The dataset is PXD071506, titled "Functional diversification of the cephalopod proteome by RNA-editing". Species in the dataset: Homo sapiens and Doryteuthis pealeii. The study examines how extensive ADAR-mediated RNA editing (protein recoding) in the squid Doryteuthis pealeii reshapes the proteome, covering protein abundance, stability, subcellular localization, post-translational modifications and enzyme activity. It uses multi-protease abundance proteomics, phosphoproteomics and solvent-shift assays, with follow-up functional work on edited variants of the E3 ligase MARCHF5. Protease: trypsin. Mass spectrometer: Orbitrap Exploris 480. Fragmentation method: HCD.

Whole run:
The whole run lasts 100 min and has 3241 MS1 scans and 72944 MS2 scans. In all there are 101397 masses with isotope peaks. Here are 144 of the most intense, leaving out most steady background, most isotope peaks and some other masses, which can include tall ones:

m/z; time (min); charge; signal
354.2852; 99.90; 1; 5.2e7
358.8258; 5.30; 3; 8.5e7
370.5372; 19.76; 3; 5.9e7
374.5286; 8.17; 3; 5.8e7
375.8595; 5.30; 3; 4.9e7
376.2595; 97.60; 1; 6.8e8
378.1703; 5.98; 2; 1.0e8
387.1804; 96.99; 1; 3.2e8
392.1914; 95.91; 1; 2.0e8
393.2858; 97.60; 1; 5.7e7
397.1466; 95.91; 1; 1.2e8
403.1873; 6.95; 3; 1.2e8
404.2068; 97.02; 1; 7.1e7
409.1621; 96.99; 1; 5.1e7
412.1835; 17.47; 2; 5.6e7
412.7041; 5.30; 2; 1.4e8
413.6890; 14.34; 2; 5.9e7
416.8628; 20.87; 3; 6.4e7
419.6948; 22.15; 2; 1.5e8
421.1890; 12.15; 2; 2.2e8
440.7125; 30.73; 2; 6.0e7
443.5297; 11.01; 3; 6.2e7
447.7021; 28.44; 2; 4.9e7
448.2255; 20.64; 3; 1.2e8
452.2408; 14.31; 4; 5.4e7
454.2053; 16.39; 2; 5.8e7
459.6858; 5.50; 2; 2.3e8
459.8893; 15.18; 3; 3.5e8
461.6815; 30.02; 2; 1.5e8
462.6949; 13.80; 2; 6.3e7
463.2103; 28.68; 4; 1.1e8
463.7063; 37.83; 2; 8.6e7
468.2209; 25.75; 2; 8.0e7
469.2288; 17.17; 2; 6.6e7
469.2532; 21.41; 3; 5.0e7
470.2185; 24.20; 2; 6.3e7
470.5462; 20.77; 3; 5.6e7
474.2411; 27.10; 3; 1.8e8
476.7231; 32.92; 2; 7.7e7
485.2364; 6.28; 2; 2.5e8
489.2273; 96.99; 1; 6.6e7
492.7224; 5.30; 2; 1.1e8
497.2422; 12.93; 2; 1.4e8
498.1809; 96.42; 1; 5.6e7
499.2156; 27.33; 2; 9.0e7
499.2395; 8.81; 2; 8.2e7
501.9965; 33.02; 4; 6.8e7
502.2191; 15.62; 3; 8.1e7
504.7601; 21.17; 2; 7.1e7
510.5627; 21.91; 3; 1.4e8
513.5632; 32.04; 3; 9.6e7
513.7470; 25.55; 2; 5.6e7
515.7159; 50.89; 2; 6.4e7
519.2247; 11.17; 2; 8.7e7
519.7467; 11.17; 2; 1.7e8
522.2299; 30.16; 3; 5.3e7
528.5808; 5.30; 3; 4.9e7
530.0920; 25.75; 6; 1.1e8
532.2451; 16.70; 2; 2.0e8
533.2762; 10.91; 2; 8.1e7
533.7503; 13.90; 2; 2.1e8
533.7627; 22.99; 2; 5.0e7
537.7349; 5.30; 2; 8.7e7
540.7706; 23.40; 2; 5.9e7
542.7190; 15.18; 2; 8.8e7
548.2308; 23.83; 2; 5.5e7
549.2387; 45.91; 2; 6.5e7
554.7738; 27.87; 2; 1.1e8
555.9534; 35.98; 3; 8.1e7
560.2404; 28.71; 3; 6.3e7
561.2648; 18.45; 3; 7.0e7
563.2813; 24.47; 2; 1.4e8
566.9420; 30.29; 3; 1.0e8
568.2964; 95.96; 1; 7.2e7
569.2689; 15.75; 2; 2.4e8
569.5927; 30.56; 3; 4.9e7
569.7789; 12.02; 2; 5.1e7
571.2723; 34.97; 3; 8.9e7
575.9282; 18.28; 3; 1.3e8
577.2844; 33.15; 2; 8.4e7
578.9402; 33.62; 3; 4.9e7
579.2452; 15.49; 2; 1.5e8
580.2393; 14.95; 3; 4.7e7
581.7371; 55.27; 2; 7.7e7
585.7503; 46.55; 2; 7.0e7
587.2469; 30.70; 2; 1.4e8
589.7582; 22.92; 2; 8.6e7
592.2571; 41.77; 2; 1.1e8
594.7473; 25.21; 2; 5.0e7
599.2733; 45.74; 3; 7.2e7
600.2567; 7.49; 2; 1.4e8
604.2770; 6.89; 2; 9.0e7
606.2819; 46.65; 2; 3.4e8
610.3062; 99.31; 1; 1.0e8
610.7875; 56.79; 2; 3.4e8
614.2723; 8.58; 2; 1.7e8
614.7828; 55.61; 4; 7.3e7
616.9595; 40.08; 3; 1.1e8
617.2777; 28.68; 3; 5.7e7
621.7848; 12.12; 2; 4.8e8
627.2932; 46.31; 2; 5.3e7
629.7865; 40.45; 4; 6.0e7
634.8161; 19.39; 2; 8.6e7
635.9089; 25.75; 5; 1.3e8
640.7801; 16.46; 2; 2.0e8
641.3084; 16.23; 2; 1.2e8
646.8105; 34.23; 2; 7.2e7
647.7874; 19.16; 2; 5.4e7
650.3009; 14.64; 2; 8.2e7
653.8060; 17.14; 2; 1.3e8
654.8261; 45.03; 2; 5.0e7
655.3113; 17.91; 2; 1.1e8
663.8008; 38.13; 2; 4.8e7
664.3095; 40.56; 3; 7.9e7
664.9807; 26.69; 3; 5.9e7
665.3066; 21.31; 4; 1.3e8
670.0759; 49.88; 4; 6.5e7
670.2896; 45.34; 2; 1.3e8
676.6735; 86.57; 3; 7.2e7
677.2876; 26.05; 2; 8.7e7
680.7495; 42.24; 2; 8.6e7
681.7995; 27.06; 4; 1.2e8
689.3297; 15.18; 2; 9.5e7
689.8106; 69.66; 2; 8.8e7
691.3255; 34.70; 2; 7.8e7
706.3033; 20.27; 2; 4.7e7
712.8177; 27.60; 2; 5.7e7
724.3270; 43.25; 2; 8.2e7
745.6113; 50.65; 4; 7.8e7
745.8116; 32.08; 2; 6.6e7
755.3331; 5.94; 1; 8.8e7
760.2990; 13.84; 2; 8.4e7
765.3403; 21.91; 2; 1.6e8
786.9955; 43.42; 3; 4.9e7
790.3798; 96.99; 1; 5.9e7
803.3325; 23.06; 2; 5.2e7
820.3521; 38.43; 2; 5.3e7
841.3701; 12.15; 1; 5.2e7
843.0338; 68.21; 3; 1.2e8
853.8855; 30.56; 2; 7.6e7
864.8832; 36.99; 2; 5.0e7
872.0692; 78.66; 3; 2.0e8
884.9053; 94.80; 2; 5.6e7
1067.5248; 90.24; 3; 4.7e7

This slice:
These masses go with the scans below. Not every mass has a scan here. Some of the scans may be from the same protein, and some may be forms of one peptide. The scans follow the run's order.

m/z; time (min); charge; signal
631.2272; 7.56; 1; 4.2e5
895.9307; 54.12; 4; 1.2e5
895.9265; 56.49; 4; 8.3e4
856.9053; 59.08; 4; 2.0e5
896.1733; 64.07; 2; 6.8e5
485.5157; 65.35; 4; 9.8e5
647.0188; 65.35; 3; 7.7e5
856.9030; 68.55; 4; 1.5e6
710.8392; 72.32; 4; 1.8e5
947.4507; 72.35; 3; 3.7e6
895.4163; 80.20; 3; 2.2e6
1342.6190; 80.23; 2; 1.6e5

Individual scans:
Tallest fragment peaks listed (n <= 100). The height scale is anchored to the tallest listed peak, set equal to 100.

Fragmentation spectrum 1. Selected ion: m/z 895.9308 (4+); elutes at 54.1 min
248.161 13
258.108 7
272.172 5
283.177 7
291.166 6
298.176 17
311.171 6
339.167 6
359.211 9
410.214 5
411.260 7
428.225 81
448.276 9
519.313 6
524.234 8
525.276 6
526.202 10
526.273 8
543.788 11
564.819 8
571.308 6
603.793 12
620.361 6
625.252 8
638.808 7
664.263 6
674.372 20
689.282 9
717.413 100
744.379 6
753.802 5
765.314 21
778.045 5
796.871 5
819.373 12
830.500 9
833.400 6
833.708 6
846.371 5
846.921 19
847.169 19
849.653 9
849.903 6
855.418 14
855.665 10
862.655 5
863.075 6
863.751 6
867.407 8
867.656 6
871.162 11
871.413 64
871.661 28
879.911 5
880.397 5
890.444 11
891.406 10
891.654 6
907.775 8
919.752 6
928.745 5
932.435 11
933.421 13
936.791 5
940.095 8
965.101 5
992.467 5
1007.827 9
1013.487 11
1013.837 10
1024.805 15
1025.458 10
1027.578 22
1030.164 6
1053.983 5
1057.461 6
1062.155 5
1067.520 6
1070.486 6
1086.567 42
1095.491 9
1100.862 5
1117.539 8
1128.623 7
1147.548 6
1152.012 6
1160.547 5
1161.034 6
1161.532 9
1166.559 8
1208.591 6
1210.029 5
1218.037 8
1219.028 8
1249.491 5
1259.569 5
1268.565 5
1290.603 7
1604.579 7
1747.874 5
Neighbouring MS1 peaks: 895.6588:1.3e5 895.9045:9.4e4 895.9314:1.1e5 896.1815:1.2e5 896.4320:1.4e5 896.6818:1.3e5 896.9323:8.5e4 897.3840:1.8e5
Assignments:
248.161: y2
448.276: y4
519.313: y5
620.361: y6
717.413: y7
359.211: y7++
830.500: y8
526.202: b4
819.373: b7
933.421: b8
524.234: b9++
1218.037: b22++
1268.565: b23++
1027.578: y10-H2O
1128.623: y11-H2O
564.819: y11-H2O++
1747.874: y17-H2O
1208.591: y23-NH3++
428.225: b4-H3PO4
525.276: b5-H3PO4
1070.486: b20-H2O++
1152.012: b21-H2O++
1259.569: b23-H2O++
311.171: internal PVN
571.308: internal PTASIT
Rank 1: RTST[Phospho]PPVNNTDQLSSHPASSYNTNTLPTASITK (prob. 0.50); RTS[Phospho]TPPVNNTDQLSSHPASSYNTNTLPTASITK (prob. 0.30); RT[Phospho]STPPVNNTDQLSSHPASSYNTNTLPTASITK (prob. 0.10)
These differ only in where the modification sits.
Protein: Discs large (Dlg, A0A8E6P5C4, Doryteuthis pealeii)

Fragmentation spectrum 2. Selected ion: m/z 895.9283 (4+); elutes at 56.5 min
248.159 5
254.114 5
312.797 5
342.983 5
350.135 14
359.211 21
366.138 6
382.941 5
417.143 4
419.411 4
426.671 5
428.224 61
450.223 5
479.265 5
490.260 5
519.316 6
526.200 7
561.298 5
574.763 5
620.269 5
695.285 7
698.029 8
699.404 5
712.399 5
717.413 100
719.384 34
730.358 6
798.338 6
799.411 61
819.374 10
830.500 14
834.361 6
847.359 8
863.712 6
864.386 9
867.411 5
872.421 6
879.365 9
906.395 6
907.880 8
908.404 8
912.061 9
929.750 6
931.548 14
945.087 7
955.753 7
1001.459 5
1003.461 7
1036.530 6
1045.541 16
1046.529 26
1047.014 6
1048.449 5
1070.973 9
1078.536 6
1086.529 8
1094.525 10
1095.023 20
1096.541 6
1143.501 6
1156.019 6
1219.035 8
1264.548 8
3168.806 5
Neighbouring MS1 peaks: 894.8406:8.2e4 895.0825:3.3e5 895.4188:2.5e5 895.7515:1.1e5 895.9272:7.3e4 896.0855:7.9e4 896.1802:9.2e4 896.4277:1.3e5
Assignments:
248.159: y2
519.316: y5
717.413: y7
359.211: y7++
830.500: y8
931.548: y9
799.411: y15++
526.200: b4
819.374: b7
574.763: b10++
908.404: b16++
699.404: y7-H2O
428.224: b4-H3PO4
1070.973: b20-NH3++
620.269: internal PASSYN
Rank 1: RTST[Phospho]PPVNNTDQLSSHPASSYNTNTLPTASITK (prob. 0.45); RTS[Phospho]TPPVNNTDQLSSHPASSYNTNTLPTASITK (prob. 0.30); RT[Phospho]STPPVNNTDQLSSHPASSYNTNTLPTASITK (prob. 0.10)
These differ only in where the modification sits.
Protein: Discs large (Dlg, A0A8E6P5C4, Doryteuthis pealeii)

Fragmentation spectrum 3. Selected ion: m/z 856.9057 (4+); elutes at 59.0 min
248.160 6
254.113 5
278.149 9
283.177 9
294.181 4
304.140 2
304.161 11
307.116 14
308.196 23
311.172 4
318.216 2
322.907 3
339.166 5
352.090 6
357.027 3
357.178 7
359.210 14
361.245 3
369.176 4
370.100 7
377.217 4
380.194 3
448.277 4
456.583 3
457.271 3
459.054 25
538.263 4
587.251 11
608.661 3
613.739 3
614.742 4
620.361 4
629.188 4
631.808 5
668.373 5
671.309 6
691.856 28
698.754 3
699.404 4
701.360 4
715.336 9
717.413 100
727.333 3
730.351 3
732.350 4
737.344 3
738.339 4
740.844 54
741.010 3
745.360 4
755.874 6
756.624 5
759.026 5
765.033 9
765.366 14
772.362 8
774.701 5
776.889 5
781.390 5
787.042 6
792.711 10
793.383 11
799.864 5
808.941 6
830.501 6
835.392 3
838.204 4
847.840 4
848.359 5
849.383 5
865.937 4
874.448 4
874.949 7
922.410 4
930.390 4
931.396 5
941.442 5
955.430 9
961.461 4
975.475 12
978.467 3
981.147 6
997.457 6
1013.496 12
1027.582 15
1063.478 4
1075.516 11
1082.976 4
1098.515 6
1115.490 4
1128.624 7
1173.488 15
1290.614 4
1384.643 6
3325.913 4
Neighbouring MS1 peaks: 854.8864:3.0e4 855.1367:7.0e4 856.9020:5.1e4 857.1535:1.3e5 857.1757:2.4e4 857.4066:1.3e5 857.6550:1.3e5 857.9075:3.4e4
Assignments:
248.160: y2
361.245: y3
448.277: y4
620.361: y6
717.413: y7
359.210: y7++
830.501: y8
699.404: y7-H2O
457.271: y9-H3PO4++
1027.582: y10-H3PO4
1128.624: y11-H3PO4
874.448: y17-H3PO4++
369.176: b4-H2O
793.383: b8-H2O
294.181: internal PPV
311.172: internal PVN
357.178: internal DQL
874.949: y17-H3PO4++ M+1
Rank 1: TSTPPVNNTDQLSSHPASSYNTNT[Phospho]LPTASITK (prob. 0.35); TST[Phospho]PPVNNTDQLSSHPASSYNTNTLPTASITK (prob. 0.30); TS[Phospho]TPPVNNTDQLSSHPASSYNTNTLPTASITK (prob. 0.10); T[Phospho]STPPVNNTDQLSSHPASSYNTNTLPTASITK (prob. 0.05)
These differ only in where the modification sits.
Protein: Discs large (Dlg, A0A8E6P5C4, Doryteuthis pealeii)

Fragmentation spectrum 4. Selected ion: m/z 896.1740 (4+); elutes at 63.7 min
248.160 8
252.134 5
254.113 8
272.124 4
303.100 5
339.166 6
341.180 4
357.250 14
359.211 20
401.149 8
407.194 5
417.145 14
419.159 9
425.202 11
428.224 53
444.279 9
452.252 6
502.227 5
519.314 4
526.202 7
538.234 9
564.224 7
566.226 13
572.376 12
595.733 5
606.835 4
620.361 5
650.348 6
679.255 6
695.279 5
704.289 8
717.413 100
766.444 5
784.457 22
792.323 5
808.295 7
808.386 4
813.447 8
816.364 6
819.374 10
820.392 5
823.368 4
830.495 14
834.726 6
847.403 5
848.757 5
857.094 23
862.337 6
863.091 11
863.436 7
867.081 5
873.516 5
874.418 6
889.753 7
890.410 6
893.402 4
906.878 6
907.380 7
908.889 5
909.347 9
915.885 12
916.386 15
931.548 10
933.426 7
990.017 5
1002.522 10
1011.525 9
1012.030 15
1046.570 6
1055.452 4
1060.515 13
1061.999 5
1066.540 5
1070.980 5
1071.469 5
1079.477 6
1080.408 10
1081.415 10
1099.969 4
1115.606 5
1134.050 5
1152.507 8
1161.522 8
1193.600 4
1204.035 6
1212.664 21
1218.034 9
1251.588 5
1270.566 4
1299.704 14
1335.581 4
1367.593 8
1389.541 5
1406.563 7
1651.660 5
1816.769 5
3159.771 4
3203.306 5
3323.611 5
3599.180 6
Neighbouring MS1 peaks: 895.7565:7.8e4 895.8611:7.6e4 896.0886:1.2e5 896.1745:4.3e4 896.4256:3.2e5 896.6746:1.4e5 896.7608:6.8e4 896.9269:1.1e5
Assignments:
248.160: y2
519.314: y5
620.361: y6
717.413: y7
359.211: y7++
830.495: y8
931.548: y9
1046.570: y10
526.202: b4
819.374: b7
933.426: b8
1079.477: b20++
1218.034: b22++
428.224: b4-H3PO4
916.386: b8-NH3
1152.507: b21-NH3++
1367.593: b25-H2O++
Rank 1: RT[Phospho]STPPVNNTDQLSSHPASSYNTN[Deamidated]TLPTASITK (prob. 0.85); something else (prob. 0.15)
Protein: Discs large (Dlg, A0A8E6P5C4, Doryteuthis pealeii)

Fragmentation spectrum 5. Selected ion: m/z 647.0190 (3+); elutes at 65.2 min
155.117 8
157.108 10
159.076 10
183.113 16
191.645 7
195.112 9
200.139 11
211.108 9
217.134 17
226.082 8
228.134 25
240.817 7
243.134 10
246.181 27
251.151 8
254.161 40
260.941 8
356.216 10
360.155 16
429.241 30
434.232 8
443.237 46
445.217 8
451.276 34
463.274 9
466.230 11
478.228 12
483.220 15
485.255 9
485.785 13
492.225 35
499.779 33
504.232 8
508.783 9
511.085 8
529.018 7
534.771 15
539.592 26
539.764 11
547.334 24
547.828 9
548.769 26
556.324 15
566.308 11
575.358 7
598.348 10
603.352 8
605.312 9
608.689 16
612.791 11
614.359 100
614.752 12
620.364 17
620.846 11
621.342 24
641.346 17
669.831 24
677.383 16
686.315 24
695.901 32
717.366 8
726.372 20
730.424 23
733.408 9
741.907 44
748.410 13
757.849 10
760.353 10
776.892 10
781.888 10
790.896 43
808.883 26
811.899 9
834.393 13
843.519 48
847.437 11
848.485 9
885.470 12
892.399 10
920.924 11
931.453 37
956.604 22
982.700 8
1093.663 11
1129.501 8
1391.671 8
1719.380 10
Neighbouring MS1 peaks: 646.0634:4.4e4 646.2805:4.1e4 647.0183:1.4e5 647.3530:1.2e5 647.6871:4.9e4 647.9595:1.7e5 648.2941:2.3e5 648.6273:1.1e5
Assignments:
246.181: y2
843.519: y7
956.604: y8
1093.663: y9
547.334: y9++
695.901: y12++
254.161: b2
492.225: b8++
548.769: b9++
605.312: b10++
669.831: b11++
726.372: b12++
790.896: b13++
847.437: b14++
451.276: b4-H3PO4
748.410: b7-H3PO4
885.470: b8-H3PO4
443.237: b8-H3PO4++
483.220: b8-H2O++
499.779: b9-H3PO4++
539.764: b9-H2O++
556.324: b10-H3PO4++
620.846: b11-H3PO4++
677.383: b12-H3PO4++
717.366: b12-H2O++
741.907: b13-H3PO4++
781.888: b13-H2O++
614.359: prec-H3PO4+++
641.346: prec-NH3+++
243.134: internal LE
251.151: internal HL
356.216: internal LLE
Rank 1: RPKS[Phospho]PAEHLLEIELVK (prob. 0.99)
Protein: Discs large (Dlg, A0A8E6P5C4, Doryteuthis pealeii)

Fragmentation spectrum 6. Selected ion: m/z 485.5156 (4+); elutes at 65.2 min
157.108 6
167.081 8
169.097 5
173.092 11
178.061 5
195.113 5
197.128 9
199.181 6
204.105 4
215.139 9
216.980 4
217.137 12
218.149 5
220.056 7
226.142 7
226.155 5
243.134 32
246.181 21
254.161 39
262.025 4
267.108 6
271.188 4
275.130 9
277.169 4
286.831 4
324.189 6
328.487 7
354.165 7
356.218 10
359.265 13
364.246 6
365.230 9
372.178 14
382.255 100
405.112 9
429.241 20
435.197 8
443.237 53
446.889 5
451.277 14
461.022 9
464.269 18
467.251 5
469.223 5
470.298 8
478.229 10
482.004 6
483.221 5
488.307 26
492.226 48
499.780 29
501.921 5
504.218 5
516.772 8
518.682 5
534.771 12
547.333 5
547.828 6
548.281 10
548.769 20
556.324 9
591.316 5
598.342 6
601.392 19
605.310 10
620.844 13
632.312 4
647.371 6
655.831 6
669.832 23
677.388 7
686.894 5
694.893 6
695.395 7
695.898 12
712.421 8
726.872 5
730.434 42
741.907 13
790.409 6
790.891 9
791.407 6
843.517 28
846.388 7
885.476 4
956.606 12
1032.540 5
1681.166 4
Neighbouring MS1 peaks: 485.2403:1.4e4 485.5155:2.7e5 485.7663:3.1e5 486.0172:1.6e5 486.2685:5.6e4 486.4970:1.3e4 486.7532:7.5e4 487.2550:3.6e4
The same neutral mass as scan 5, in a different charge state and at about the same time. Shared peaks include scan 5's b10++, b11++, b13++, y2, y7, y8, y9++ and y12++.
Assignments:
246.181: y2
359.265: y3
488.307: y4
601.392: y5
730.434: y6
843.517: y7
956.606: y8
547.333: y9++
647.371: y11++
695.898: y12++
464.269: y12+++
254.161: b2
382.255: b3
275.130: b4++
846.388: b7
492.226: b8++
328.487: b8+++
548.769: b9++
605.310: b10++
669.832: b11++
446.889: b11+++
790.891: b13++
470.298: y4-H2O
712.421: y6-H2O
686.894: y12-H2O++
364.246: b3-H2O
451.277: b4-H3PO4
226.142: b4-H3PO4++
885.476: b8-H3PO4
443.237: b8-H3PO4++
483.221: b8-H2O++
499.780: b9-H3PO4++
556.324: b10-H3PO4++
620.844: b11-H3PO4++
677.388: b12-H3PO4++
741.907: b13-H3PO4++
461.022: prec-H3PO4++++
169.097: internal PA
215.139: internal LE-CO
226.155: internal PK
243.134: internal LE
267.108: internal EH
354.165: internal EIE-H2O
356.218: internal LLE
372.178: internal EIE
435.197: internal PAEH
548.281: internal PAEHL
Rank 1: RPKS[Phospho]PAEHLLEIELVK (prob. 0.99)
Protein: Discs large (Dlg, A0A8E6P5C4, Doryteuthis pealeii)

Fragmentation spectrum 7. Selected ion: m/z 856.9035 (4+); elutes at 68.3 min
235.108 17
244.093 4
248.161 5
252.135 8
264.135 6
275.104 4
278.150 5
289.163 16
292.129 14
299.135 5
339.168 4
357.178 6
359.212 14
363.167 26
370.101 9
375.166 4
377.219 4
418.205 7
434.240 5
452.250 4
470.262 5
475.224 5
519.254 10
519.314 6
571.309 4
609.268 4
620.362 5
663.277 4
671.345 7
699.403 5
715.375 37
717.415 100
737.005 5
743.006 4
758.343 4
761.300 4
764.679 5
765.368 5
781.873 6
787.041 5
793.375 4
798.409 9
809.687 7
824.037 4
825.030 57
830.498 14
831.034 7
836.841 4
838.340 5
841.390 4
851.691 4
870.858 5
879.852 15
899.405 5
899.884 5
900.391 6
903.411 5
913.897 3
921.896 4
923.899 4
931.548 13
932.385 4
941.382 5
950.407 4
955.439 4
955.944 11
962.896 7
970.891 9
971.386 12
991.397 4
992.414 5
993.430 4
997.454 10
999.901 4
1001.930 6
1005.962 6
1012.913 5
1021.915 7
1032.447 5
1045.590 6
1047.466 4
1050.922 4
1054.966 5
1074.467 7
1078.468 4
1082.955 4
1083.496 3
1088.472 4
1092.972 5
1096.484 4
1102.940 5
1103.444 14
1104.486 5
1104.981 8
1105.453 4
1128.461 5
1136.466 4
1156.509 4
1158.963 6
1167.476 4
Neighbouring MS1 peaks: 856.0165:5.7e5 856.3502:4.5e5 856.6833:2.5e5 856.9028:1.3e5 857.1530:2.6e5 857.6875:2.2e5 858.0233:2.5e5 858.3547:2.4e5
Assignments:
248.161: y2
519.314: y5
620.362: y6
717.415: y7
359.212: y7++
830.498: y8
931.548: y9
1045.590: y10
370.101: b3
663.277: b6
992.414: b9
1082.955: b20++
699.403: y7-H2O
357.178: internal DQL
470.262: internal PTASI
571.309: internal PTASIT
Rank 1: TST[Phospho]PPVNNTDQLSSHPASSYNTNTLPTASITK (prob. 0.45); TS[Phospho]TPPVNNTDQLSSHPASSYNTNTLPTASITK (prob. 0.30); T[Phospho]STPPVNNTDQLSSHPASSYNTNTLPTASITK (prob. 0.10); something else (prob. 0.15)
These differ only in where the modification sits.
Protein: Discs large (Dlg, A0A8E6P5C4, Doryteuthis pealeii)

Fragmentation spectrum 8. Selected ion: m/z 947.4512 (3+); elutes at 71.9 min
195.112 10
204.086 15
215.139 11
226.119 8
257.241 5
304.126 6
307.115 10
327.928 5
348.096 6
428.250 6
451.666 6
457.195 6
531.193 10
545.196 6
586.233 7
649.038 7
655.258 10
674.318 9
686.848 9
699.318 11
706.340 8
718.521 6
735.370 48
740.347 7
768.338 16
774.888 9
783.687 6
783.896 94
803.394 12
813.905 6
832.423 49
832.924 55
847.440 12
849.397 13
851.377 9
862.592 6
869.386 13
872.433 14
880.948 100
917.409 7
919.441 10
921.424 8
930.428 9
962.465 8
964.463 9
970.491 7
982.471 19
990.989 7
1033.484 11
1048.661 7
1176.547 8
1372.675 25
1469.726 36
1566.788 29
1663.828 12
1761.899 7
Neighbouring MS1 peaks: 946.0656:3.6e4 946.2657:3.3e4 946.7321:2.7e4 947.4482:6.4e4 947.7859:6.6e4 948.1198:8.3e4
Assignments:
847.440: y8
962.465: y9
1033.484: y10
1372.675: y13
686.848: y13++
1469.726: y14
735.370: y14++
1566.788: y15
783.896: y15++
1663.828: y16
832.423: y16++
880.948: y17++
215.139: b2
774.888: y15-H2O++
872.433: y17-NH3++
740.347: b7-H3PO4
869.386: b8-H3PO4
982.471: b9-H3PO4
195.112: internal PP
457.195: internal PTEE
586.233: internal PTEEE
699.318: internal PTEEEL
832.924: y16++ M+1
Rank 1: TLS[Phospho]PTEEELPPPPPELADSNQGGTKR (prob. 0.75); TLSPT[Phospho]EEELPPPPPELADSNQGGTKR (prob. 0.10); something else (prob. 0.15)
These differ only in where the modification sits.
Protein: Discs large (Dlg, A0A8E6P5C4, Doryteuthis pealeii)

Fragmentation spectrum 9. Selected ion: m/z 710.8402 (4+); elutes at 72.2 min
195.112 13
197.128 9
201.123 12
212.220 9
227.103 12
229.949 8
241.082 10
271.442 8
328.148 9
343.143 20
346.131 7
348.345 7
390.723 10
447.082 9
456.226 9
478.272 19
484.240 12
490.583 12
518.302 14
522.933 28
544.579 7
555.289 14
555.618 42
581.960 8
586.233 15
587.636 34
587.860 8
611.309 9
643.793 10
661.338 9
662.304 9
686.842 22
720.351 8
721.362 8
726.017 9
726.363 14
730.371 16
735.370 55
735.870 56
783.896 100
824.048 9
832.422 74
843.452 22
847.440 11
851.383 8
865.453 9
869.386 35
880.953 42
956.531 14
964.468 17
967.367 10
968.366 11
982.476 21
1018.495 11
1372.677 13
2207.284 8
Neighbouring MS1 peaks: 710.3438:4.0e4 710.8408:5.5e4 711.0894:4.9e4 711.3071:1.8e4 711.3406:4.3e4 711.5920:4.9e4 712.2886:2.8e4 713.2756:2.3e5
Assignments:
518.302: y5
847.440: y8
1372.677: y13
686.842: y13++
735.370: y14++
490.583: y14+++
783.896: y15++
522.933: y15+++
832.422: y16++
555.289: y16+++
880.953: y17++
587.636: y17+++
967.367: b8
726.363: y14-H2O++
197.128: b2-H2O
611.309: b6-H3PO4
869.386: b8-H3PO4
982.476: b9-H3PO4
195.112: internal PP
227.103: internal PE
328.148: internal PTE
586.233: internal PTEEE
735.870: y14++ M+1
968.366: b8 M+1
Rank 1: TLS[Phospho]PTEEELPPPPPELADSNQGGTKR (prob. 0.60); T[Phospho]LSPTEEELPPPPPELADSNQGGTKR (prob. 0.25); TLSPT[Phospho]EEELPPPPPELADSNQGGTKR (prob. 0.10)
These differ only in where the modification sits.
Protein: Discs large (Dlg, A0A8E6P5C4, Doryteuthis pealeii)

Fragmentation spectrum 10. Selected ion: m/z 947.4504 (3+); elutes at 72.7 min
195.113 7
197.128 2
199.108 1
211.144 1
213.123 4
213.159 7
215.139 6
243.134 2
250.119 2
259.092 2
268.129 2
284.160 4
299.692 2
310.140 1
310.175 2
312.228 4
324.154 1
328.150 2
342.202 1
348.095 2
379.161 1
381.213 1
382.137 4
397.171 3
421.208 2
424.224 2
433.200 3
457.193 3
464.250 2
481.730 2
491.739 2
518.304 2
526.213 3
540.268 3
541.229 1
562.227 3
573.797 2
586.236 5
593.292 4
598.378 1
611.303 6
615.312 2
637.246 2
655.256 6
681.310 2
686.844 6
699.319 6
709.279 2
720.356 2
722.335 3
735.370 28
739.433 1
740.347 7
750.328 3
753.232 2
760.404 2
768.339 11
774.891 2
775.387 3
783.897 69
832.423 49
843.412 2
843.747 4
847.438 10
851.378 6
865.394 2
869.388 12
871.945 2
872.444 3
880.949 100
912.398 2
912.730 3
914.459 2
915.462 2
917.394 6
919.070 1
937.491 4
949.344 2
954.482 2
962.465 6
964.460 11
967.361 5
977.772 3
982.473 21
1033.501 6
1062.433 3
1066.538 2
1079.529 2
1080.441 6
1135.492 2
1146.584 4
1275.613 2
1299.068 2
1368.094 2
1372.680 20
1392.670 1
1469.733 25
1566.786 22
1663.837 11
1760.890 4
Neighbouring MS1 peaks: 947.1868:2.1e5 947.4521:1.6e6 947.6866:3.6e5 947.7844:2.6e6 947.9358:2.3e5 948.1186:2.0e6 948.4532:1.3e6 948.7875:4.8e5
Assignments:
518.304: y5
760.404: y7
847.438: y8
424.224: y8++
962.465: y9
1033.501: y10
1146.584: y11
573.797: y11++
1372.680: y13
686.844: y13++
1469.733: y14
735.370: y14++
1566.786: y15
783.897: y15++
1663.837: y16
832.423: y16++
1760.890: y17
880.949: y17++
937.491: y18++
1066.538: y20++
215.139: b2
382.137: b3
709.279: b6
967.361: b8
1080.441: b9
774.891: y15-H2O++
775.387: y15-NH3++
871.945: y17-H2O++
872.444: y17-NH3++
197.128: b2-H2O
284.160: b3-H3PO4
381.213: b4-H3PO4
562.227: b5-H2O
611.303: b6-H3PO4
740.347: b7-H3PO4
869.388: b8-H3PO4
982.473: b9-H3PO4
1062.433: b9-H2O
1079.529: b10-H3PO4
195.113: internal PP
199.108: internal PT
211.144: internal LP
243.134: internal EL
259.092: internal EE
310.140: internal PTE-H2O
324.154: internal PPE
328.150: internal PTE
421.208: internal PPPE
457.193: internal PTEE
586.236: internal PTEEE
615.312: internal PPPPPE
699.319: internal PTEEEL
Rank 1: TLS[Phospho]PTEEELPPPPPELADSNQGGTKR (prob. 0.95)
Protein: Discs large (Dlg, A0A8E6P5C4, Doryteuthis pealeii)

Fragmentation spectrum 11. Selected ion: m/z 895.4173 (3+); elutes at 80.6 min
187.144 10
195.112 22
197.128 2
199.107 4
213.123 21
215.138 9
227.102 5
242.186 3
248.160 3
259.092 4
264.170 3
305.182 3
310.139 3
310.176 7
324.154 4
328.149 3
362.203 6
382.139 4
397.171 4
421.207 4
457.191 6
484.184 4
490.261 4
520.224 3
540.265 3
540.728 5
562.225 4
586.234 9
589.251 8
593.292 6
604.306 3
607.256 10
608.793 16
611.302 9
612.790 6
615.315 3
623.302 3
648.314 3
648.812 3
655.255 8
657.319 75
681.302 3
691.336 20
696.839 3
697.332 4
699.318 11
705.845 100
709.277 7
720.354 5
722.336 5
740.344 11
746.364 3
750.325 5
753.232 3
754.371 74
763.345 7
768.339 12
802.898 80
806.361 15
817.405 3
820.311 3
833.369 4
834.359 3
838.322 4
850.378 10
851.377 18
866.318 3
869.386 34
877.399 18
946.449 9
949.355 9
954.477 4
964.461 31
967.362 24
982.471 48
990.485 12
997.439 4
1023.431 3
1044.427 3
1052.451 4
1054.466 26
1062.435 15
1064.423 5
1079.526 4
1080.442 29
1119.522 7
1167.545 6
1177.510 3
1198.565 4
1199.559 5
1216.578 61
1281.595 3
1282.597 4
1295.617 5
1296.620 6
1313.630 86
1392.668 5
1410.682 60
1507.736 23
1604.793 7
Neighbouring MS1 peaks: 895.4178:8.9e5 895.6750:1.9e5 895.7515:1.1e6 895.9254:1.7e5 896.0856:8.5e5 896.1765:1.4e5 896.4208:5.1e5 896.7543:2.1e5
Compared with scan 10, this peptide measures about 156.10 Da lighter. The peaks in common include scan 10's b2, b3, b6, b8 and b9. Moved by the same mass: scan 10's y5 to 362.203 (y4 here), y7 to 604.306 (y6 here), y8 to 691.336 (y7 here), y9 to 806.361 (y8 here), y10 to 877.399 (y9 here).
Assignments:
248.160: y2
305.182: y3
362.203: y4
490.261: y5
604.306: y6
691.336: y7
806.361: y8
877.399: y9
990.485: y10
1119.522: y11
1216.578: y12
608.793: y12++
1313.630: y13
657.319: y13++
1410.682: y14
705.845: y14++
1507.736: y15
754.371: y15++
1604.793: y16
802.898: y16++
215.138: b2
382.139: b3
709.277: b6
838.322: b7
967.362: b8
1080.442: b9
1177.510: b10
1198.565: y12-H2O
1199.559: y12-NH3
1295.617: y13-H2O
648.314: y13-H2O++
648.812: y13-NH3++
1392.668: y14-H2O
696.839: y14-H2O++
697.332: y14-NH3++
197.128: b2-H2O
562.225: b5-H2O
611.302: b6-H3PO4
740.344: b7-H3PO4
820.311: b7-H2O
869.386: b8-H3PO4
949.355: b8-H2O
982.471: b9-H3PO4
1062.435: b9-H2O
1079.526: b10-H3PO4
187.144: a2
1052.451: a9
195.112: internal PP
199.107: internal PT
227.102: internal PE
259.092: internal EE
310.139: internal PTE-H2O
324.154: internal PPE
328.149: internal PTE
421.207: internal PPPE
457.191: internal PTEE
586.234: internal PTEEE
615.315: internal PPPPPE
623.302: internal PPELAD
699.318: internal PTEEEL
1296.620: y13-H2O M+1
Rank 1: TLS[Phospho]PTEEELPPPPPELADSNQGGTK (prob. 0.90); T[Phospho]LSPTEEELPPPPPELADSNQGGTK (prob. 0.10)
These differ only in where the modification sits.
Protein: Discs large (Dlg, A0A8E6P5C4, Doryteuthis pealeii)

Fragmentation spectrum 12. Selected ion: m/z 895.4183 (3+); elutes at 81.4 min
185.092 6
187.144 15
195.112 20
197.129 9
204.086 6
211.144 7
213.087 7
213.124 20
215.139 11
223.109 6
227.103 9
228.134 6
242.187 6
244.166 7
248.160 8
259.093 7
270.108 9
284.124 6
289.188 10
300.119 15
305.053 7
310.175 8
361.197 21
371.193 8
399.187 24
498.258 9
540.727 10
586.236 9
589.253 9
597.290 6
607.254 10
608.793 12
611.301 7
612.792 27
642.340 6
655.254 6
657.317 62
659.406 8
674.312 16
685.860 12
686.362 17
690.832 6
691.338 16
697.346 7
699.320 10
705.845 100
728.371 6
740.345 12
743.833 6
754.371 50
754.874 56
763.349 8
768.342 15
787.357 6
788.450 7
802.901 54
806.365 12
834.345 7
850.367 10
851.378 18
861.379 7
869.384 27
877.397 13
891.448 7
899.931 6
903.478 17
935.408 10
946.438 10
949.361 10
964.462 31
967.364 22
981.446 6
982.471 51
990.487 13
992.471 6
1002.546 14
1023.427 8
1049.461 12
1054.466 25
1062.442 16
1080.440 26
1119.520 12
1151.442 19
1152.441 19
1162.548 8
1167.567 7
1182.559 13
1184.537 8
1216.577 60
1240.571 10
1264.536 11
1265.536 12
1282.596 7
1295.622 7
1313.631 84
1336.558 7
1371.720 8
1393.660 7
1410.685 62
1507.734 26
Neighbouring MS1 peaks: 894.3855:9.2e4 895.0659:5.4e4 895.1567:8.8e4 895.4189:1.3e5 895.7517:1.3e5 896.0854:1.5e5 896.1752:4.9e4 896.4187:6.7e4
The same precursor as scan 11. Shared peaks include that scan's y12++, y13, y13++, y14, y14++, y15, y15++ and y16++.
Assignments:
248.160: y2
691.338: y7
806.365: y8
877.397: y9
990.487: y10
1119.520: y11
1216.577: y12
608.793: y12++
1313.631: y13
657.317: y13++
1410.685: y14
705.845: y14++
1507.734: y15
754.371: y15++
802.901: y16++
215.139: b2
967.364: b8
1080.440: b9
674.312: y7-NH3
1295.622: y13-H2O
1393.660: y14-NH3
197.129: b2-H2O
611.301: b6-H3PO4
740.345: b7-H3PO4
869.384: b8-H3PO4
949.361: b8-H2O
982.471: b9-H3PO4
1062.442: b9-H2O
187.144: a2
195.112: internal PP
211.144: internal LP
227.103: internal PE
259.093: internal EE
586.236: internal PTEEE
699.320: internal PTEEEL
754.874: y15++ M+1
Rank 1: TLS[Phospho]PTEEELPPPPPELADSNQGGTK (prob. 0.70); T[Phospho]LSPTEEELPPPPPELADSNQGGTK (prob. 0.15); TLSPT[Phospho]EEELPPPPPELADSNQGGTK (prob. 0.10)
These differ only in where the modification sits.
Protein: Discs large (Dlg, A0A8E6P5C4, Doryteuthis pealeii)

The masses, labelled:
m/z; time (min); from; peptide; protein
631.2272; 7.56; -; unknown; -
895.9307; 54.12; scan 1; RTST[Phospho]PPVNNTDQLSSHPASSYNTNTLPTASITK (site uncertain); Dlg
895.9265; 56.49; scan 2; RTST[Phospho]PPVNNTDQLSSHPASSYNTNTLPTASITK (site uncertain); Dlg
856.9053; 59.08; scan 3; TSTPPVNNTDQLSSHPASSYNTNT[Phospho]LPTASITK (site uncertain); Dlg
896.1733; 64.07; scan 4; RT[Phospho]STPPVNNTDQLSSHPASSYNTN[Deamidated]TLPTASITK; Dlg
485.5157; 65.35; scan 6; RPKS[Phospho]PAEHLLEIELVK; Dlg
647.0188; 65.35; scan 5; RPKS[Phospho]PAEHLLEIELVK; Dlg
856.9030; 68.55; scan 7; TST[Phospho]PPVNNTDQLSSHPASSYNTNTLPTASITK (site uncertain); Dlg
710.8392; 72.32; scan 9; TLS[Phospho]PTEEELPPPPPELADSNQGGTKR (site uncertain); Dlg
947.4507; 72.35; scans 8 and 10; TLS[Phospho]PTEEELPPPPPELADSNQGGTKR; Dlg
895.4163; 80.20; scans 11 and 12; TLS[Phospho]PTEEELPPPPPELADSNQGGTK (site uncertain); Dlg
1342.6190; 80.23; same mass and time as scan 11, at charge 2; TLS[Phospho]PTEEELPPPPPELADSNQGGTK (site uncertain); Dlg

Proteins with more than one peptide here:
- Scans 1, 2, 3, 4, 5, 6, 7, 8, 9, 10, 11 and 12: 5 peptides of Discs large (Dlg, A0A8E6P5C4, Doryteuthis pealeii). These scans cover residues 97-154 and 278-293 of its 497 residues.